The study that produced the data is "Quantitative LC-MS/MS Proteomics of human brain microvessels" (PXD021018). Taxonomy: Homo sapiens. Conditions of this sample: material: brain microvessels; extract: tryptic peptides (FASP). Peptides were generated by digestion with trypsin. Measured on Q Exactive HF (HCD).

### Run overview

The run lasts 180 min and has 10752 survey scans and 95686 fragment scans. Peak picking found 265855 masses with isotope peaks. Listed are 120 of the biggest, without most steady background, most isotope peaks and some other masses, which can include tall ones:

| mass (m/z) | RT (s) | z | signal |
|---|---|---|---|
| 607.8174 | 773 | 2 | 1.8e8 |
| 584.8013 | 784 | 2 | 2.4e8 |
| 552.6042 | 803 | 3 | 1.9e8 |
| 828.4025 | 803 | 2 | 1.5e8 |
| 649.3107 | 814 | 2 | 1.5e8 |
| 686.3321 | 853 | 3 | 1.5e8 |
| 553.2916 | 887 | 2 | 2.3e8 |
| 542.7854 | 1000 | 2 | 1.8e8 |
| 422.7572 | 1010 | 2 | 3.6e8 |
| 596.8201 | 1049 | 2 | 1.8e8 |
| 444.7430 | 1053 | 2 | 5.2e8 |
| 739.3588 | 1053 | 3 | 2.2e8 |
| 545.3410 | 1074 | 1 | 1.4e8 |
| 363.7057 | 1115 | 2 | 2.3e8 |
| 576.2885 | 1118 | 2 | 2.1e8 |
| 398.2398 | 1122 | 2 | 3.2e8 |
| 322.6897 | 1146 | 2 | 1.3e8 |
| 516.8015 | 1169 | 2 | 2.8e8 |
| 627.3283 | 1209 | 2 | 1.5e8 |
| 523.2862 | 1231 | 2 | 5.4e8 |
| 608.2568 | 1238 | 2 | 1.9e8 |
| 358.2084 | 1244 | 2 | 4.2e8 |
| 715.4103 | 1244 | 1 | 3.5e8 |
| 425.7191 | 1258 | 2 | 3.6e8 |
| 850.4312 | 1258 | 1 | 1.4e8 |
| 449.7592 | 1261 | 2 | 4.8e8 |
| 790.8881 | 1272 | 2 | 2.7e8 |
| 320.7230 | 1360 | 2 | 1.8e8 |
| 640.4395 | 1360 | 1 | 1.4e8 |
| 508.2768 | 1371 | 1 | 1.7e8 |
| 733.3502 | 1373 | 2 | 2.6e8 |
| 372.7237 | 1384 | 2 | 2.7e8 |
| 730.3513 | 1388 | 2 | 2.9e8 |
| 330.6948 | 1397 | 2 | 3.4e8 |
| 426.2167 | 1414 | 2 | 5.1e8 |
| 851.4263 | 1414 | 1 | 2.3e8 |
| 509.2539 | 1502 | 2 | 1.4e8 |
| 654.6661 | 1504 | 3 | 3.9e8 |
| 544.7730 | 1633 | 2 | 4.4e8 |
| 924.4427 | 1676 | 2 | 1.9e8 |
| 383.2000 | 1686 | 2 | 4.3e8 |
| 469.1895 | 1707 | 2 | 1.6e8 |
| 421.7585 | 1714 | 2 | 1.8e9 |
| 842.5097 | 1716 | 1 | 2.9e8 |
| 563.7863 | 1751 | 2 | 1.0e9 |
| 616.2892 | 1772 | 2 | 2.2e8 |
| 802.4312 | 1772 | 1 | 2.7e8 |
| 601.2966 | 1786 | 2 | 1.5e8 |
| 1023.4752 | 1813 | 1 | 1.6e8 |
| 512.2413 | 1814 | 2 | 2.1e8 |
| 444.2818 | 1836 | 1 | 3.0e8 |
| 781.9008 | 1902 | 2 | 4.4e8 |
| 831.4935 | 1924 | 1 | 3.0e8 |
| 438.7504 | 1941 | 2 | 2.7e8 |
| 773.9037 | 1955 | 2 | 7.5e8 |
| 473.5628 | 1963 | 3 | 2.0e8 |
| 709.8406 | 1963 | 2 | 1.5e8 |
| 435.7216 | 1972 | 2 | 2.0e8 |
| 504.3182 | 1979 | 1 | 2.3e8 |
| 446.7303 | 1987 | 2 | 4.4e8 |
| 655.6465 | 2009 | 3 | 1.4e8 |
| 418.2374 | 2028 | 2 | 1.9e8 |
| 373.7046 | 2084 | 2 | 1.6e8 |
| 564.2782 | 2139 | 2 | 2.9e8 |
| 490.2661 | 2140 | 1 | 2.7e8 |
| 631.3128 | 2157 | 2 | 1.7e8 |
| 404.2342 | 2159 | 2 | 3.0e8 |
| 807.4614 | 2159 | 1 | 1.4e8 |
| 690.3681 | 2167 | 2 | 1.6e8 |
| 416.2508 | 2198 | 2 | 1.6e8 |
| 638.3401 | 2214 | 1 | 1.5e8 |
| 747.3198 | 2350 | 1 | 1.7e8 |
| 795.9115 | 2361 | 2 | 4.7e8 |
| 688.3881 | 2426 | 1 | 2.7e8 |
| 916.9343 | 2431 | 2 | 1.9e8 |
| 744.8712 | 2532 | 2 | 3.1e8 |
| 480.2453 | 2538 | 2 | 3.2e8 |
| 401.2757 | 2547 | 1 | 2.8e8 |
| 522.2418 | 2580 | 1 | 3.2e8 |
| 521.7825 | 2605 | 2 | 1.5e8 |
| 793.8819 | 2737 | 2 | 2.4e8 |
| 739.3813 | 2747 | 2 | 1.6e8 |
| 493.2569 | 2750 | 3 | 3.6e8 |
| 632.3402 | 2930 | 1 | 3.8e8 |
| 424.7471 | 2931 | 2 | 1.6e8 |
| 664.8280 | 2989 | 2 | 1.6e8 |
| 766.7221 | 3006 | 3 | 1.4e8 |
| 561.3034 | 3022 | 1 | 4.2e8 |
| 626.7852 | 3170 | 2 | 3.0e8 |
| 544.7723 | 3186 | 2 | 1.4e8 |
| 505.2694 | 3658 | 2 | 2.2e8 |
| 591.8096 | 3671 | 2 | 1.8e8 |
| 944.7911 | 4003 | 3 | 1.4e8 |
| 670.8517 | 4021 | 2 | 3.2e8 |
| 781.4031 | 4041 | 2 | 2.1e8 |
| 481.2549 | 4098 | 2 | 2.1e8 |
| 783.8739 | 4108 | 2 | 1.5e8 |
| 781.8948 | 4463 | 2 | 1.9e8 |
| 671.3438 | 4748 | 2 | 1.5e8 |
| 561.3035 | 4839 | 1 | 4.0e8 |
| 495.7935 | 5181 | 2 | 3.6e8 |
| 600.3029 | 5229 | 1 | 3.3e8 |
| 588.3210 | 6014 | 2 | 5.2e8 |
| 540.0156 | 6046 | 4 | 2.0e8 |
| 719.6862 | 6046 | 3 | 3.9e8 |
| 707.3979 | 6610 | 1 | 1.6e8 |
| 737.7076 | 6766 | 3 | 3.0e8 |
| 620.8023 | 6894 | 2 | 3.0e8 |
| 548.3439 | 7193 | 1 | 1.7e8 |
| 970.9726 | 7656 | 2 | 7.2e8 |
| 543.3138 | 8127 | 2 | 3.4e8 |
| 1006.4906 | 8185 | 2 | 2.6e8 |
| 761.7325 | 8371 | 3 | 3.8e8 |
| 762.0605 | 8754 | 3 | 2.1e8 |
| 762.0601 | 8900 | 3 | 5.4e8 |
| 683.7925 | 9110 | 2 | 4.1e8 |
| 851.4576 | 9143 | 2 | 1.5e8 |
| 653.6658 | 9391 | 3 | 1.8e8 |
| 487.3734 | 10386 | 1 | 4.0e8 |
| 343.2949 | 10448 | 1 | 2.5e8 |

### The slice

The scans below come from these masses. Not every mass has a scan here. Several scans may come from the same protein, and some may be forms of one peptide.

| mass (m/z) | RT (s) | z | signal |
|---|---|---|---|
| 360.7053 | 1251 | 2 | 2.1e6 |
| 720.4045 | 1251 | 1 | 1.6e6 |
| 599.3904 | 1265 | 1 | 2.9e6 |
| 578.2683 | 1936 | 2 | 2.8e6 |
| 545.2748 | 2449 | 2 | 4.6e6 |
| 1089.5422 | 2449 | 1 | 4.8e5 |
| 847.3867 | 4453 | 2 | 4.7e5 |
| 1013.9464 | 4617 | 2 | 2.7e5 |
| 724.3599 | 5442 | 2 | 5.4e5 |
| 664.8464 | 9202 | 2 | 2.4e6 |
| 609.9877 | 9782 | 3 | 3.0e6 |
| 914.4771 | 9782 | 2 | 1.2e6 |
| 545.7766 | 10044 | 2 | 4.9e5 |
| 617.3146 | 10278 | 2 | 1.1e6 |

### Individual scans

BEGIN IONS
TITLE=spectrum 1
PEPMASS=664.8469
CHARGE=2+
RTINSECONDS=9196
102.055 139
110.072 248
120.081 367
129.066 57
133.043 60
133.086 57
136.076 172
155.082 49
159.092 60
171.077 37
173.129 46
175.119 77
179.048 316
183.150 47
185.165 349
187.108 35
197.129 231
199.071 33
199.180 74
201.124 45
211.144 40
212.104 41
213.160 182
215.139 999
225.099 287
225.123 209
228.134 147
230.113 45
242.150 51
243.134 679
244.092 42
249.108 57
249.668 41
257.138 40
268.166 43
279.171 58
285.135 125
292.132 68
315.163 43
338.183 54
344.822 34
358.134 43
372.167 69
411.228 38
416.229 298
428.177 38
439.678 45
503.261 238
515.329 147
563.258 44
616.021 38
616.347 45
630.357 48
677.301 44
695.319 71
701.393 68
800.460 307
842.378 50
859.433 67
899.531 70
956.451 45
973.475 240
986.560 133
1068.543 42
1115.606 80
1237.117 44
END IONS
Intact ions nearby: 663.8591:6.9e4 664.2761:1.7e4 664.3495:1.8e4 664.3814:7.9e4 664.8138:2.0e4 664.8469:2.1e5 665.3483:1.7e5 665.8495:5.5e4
Peak assignments: 102.055: a1 | 110.072: imm. H | 120.081: imm. F | 173.129: int LS-CO | 201.124: int LS | 215.139: a2 | 225.099: int SH | 225.123: b2-H2O | 228.134: int IN | 243.134: b2 | 244.092: int NE | 257.138: int HF-CO | 279.171: y2 | 285.135: int HF | 338.183: int LSH | 358.134: int NNE | 372.167: int SHF | 416.229: y3 | 503.261: y4 | 616.347: y5 | 859.433: y7 | 956.451: y8-NH3 | 973.475: y8 | 1068.543: y9-H2O
First choice: ELINNELSHFL, 0.99
From: Protein S100-B (S100B, P04271)

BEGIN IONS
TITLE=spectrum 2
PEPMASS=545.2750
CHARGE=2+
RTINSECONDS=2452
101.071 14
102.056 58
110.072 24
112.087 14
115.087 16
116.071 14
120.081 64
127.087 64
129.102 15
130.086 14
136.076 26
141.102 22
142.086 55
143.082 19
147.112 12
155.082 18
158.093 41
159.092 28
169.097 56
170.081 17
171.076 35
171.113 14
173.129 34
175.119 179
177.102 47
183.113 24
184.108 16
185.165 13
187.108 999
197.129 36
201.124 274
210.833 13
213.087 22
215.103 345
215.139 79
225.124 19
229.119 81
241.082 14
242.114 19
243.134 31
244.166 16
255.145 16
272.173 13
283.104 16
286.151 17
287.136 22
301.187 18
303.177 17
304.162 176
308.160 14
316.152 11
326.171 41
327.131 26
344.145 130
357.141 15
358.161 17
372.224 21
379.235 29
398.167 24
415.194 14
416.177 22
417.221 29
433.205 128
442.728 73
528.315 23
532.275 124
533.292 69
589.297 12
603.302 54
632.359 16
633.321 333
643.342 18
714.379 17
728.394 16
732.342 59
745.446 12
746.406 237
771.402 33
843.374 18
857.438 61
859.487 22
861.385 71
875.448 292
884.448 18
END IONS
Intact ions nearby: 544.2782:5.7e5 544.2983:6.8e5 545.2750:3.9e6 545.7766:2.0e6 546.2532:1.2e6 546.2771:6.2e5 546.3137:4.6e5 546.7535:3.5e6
Peak assignments: 102.056: imm. E | 112.087: imm. R-NH3 | 158.093: y1-NH3 | 173.129: int TV-CO | 175.119: y1 | 183.113: int TV-H2O | 187.108: a2 | 197.129: int LT-H2O | 201.124: int TV | 215.103: b2 | 215.139: int LT | 225.124: int EL-H2O | 229.119: int VE | 243.134: int EL | 286.151: y2-H2O | 287.136: y2-NH3 | 304.162: y2 | 308.160: y5-H2O(2+) | 316.152: a3 | 344.145: b3 | 358.161: int VEE | 415.194: y3-H2O | 416.177: y3-NH3 | 433.205: y3 | 532.275: y4 | 633.321: y5 | 728.394: y6-H2O | 746.406: y6 | 857.438: y7-H2O | 875.448: y7
First choice: DVELTVEER, 0.99
From: 14-3-3 protein epsilon (YWHAE, P62258)

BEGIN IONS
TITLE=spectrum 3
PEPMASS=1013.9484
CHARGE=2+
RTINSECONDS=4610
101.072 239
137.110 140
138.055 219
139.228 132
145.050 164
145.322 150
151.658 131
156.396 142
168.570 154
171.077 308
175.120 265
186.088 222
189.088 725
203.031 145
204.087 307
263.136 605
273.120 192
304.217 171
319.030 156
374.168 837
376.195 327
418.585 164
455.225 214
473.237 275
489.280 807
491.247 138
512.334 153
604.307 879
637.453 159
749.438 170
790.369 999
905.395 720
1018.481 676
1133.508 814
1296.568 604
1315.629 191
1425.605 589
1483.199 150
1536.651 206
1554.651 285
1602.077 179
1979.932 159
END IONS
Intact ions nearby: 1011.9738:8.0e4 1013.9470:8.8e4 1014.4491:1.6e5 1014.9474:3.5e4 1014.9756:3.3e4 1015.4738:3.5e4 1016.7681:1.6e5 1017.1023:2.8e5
Peak assignments: 101.072: imm. Q | 171.077: b2-H2O | 175.120: y1 | 186.088: int GQ | 189.088: b2 | 273.120: int SGQ | 374.168: b4 | 376.195: y3 | 455.225: b5-H2O | 473.237: b5 | 489.280: y4 | 604.307: y5 | 790.369: y7 | 905.395: y8 | 1018.481: y9 | 1133.508: y10 | 1296.568: y11 | 1425.605: y12 | 1536.651: y13-H2O | 1554.651: y13
First choice: TSGQVEEYDLDADDINSR, 0.99
From: Aquaporin-1 (AQP1, P29972)

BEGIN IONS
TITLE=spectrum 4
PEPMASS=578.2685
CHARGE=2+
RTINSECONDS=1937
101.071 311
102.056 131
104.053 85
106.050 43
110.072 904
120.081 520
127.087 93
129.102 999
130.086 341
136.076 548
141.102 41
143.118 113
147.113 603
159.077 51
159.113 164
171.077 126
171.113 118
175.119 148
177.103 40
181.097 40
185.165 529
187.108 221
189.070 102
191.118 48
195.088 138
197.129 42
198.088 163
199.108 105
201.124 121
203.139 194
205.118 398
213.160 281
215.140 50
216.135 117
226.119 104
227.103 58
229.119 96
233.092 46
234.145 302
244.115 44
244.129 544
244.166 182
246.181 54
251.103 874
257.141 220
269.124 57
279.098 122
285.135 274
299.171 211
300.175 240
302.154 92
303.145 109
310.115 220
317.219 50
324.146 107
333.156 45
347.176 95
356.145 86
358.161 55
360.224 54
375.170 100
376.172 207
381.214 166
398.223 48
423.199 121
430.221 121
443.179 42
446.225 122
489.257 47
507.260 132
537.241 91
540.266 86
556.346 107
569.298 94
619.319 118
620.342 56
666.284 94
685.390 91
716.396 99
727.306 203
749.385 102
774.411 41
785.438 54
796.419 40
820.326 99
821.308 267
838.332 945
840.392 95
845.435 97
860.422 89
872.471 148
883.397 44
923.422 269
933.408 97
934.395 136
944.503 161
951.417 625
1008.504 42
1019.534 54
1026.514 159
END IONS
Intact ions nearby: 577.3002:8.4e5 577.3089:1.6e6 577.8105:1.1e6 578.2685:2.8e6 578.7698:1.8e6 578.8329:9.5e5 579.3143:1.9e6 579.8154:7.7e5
Peak assignments: 102.056: imm. E | 106.050: y1 | 110.072: imm. H | 187.108: y2-H2O | 195.088: b2 | 205.118: y2 | 269.124: b5(2+) | 310.115: b3 | 423.199: b4 | 537.241: b5 | 666.284: b6 | 820.326: b8-H2O | 821.308: b8-NH3 | 838.332: b8 | 923.422: a9 | 933.408: b9-H2O | 934.395: b9-NH3 | 951.417: b9
First choice: GHDLNEDGLVS, 0.99
From: Calumenin (CALU, O43852)

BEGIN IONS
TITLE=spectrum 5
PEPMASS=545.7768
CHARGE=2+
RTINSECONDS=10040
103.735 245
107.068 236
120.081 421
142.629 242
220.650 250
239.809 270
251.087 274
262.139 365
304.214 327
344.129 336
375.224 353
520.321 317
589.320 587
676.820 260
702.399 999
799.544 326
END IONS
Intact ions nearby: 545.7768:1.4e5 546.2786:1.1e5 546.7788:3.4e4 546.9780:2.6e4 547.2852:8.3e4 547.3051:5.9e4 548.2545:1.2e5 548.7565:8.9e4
Peak assignments: 262.139: y2 | 375.224: y3 | 589.320: y5 | 702.399: y6
First choice: C[Carbamidomethyl]DILDVLDK, 0.98
From: 14-3-3 protein epsilon (YWHAE, P62258)

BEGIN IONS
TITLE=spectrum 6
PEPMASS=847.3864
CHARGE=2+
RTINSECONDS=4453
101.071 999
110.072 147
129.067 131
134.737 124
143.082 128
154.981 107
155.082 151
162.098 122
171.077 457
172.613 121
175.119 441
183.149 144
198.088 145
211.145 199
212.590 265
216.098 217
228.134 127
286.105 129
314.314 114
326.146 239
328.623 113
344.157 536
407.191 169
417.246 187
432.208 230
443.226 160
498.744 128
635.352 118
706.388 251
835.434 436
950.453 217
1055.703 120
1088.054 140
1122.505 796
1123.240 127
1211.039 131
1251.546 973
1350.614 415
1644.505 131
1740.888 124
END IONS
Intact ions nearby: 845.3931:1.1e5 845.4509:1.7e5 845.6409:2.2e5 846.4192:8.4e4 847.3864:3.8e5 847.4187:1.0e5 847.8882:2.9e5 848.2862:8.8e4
Peak assignments: 101.071: imm. Q | 143.082: int AA | 175.119: y1 | 198.088: b2-H2O | 216.098: b2 | 228.134: int QV | 326.146: b3-H2O | 344.157: b3 | 417.246: y3 | 443.226: b4 | 635.352: y5 | 706.388: y6 | 835.434: y7 | 950.453: y8 | 1122.505: y10 | 1251.546: y11 | 1350.614: y12
First choice: NTQVEGDDEAAFLER, 0.99
From: Caldesmon (CALD1, Q05682)

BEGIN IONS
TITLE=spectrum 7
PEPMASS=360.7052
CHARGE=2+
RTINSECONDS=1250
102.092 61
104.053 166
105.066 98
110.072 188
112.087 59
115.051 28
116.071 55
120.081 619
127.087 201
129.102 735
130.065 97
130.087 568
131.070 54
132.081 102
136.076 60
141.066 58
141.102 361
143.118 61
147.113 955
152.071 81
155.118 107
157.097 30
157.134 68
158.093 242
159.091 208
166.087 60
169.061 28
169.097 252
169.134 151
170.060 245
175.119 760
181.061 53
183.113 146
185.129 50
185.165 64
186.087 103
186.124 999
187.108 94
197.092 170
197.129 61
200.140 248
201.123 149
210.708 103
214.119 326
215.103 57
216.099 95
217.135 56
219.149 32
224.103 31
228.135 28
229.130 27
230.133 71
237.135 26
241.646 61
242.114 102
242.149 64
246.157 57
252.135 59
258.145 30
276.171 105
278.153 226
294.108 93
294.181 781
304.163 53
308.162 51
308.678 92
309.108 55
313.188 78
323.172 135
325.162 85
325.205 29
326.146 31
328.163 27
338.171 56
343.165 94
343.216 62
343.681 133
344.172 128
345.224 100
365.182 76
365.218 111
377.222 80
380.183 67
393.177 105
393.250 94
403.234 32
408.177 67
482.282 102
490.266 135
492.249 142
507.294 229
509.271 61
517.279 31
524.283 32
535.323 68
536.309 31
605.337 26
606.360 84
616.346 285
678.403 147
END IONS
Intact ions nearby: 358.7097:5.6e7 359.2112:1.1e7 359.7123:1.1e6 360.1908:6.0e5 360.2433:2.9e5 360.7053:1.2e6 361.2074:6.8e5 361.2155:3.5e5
Peak assignments: 120.081: imm. F | 129.102: y1-H2O | 130.087: y1-NH3 | 147.113: y1 | 158.093: a2 | 169.061: b2-NH3 | 186.087: b2 | 242.149: int AGI | 276.171: y2-H2O | 294.181: y2 | 313.188: int AGIA | 365.218: y3 | 535.323: y5 | 606.360: y6
First choice: NAGIAFK, 0.98
From: Carbonyl reductase [NADPH] 1 (CBR1, P16152)

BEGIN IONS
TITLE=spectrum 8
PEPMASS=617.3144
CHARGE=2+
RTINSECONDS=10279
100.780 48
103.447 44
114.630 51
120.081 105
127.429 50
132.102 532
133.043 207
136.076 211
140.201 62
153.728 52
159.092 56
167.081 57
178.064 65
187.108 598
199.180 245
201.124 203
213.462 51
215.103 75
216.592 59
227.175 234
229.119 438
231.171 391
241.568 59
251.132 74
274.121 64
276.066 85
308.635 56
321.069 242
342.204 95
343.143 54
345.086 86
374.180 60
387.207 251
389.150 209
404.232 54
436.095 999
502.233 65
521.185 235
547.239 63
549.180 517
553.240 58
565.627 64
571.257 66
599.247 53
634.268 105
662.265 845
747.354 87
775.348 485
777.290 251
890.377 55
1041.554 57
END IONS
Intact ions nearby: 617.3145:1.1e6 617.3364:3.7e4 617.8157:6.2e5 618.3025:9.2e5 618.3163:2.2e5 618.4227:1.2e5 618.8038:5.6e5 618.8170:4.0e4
Peak assignments: 132.102: y1 | 133.043: imm. C(cam) | 199.180: a2 | 227.175: b2 | 231.171: y2 | 342.204: int DIL | 387.207: b3 | 389.150: int C[Carbamidomethyl]DI | 436.095: int C[Carbamidomethyl]C[Carbamidomethyl]D | 502.233: int C[Carbamidomethyl]DIL | 547.239: b4 | 549.180: int IC[Carbamidomethyl]C[Carbamidomethyl]D | 634.268: a5 | 662.265: b5 | 747.354: a6 | 775.348: b6
First choice: LIC[Carbamidomethyl]C[Carbamidomethyl]DILDVL, 0.99
From: 14-3-3 protein epsilon (YWHAE, P62258)

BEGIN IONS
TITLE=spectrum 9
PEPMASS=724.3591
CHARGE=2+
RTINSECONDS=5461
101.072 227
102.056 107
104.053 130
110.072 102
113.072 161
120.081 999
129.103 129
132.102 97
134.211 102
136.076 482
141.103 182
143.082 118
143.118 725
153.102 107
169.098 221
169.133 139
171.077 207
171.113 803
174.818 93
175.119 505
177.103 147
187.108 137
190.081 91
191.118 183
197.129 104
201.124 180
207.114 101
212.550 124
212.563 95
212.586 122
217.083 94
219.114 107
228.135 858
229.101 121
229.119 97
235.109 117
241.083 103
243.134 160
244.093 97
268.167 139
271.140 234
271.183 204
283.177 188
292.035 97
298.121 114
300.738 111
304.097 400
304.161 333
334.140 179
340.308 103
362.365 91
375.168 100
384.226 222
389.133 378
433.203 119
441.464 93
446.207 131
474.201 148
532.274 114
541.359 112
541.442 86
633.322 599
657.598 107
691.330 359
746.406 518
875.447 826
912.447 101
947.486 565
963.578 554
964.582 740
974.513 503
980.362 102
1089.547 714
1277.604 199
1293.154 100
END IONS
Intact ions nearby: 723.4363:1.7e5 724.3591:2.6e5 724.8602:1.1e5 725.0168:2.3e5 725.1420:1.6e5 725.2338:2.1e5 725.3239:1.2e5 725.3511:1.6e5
Relative to scan 2, the neutral mass is about 358.17 Da heavier. Shared peaks include scan 2's y1, y2, y3, y4, y5, y6 and y7.
Peak assignments: 102.056: imm. E | 104.053: imm. M | 143.118: a2 | 153.102: b2-H2O | 171.113: b2 | 175.119: y1 | 228.135: b3 | 304.097: int GMD | 304.161: y2 | 433.203: y3 | 446.207: a5 | 474.201: b5 | 532.274: y4 | 633.322: y5 | 746.406: y6 | 875.447: y7 | 974.513: y8 | 1089.547: y9 | 1277.604: y11
First choice: VAGMDVELTVEER, 0.99
From: 14-3-3 protein epsilon (YWHAE, P62258)

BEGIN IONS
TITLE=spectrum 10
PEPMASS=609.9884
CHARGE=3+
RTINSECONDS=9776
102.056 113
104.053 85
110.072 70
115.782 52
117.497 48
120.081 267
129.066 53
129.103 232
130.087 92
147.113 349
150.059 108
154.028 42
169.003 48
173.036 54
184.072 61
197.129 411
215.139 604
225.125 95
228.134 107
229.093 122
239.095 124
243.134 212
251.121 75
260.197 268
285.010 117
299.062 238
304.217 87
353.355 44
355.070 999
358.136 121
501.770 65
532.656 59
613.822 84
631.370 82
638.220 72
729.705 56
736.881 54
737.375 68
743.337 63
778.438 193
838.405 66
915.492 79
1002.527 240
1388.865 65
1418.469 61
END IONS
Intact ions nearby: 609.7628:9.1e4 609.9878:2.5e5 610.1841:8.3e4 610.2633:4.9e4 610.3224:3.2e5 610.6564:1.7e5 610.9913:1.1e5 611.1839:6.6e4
Against scan 1, the neutral mass is about 499.26 Da heavier. Shared peaks include scan 1's b2. Shifted by that mass: scan 1's y2 to 778.438 (y6 here), y3 to 915.492 (y7 here), y4 to 1002.527 (y8 here).
Peak assignments: 102.056: a1 | 110.072: imm. H | 120.081: imm. F | 129.103: y1-H2O | 130.087: y1-NH3 | 147.113: y1 | 215.139: a2 | 225.125: b2-H2O | 228.134: int IN | 229.093: int NN | 243.134: b2 | 260.197: y2 | 358.136: int NNE | 501.770: y8(2+) | 613.822: y10-H2O(2+) | 631.370: y5 | 736.881: y12(2+) | 778.438: y6 | 915.492: y7 | 1002.527: y8
First choice: ELINNELSHFLEEIK, 0.99
From: Protein S100-B (S100B, P04271)

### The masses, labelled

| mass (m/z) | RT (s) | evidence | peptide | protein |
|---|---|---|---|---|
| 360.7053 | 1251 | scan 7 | NAGIAFK | CBR1 |
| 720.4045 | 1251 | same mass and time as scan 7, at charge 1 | NAGIAFK | CBR1 |
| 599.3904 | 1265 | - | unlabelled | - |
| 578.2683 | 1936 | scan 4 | GHDLNEDGLVS | CALU |
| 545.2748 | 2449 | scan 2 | DVELTVEER | YWHAE |
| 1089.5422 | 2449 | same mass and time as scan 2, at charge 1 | DVELTVEER | YWHAE |
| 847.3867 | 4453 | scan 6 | NTQVEGDDEAAFLER | CALD1 |
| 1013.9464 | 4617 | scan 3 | TSGQVEEYDLDADDINSR | AQP1 |
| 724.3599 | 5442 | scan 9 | VAGMDVELTVEER | YWHAE |
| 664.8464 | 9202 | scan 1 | ELINNELSHFL | S100B |
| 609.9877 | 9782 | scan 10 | ELINNELSHFLEEIK | S100B |
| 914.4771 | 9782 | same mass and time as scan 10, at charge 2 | ELINNELSHFLEEIK | S100B |
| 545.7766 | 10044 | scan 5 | C[Carbamidomethyl]DILDVLDK | YWHAE |
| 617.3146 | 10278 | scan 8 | LIC[Carbamidomethyl]C[Carbamidomethyl]DILDVL | YWHAE |

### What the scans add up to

- Scans 1 and 10: 2 peptides of Protein S100-B (S100B, P04271). These scans cover residues 35-49 of its 92 residues.
- Scans 2, 5, 8 and 9: 4 peptides of 14-3-3 protein epsilon (YWHAE, P62258). These scans cover residues 30-42 and 95-106 of its 255 residues.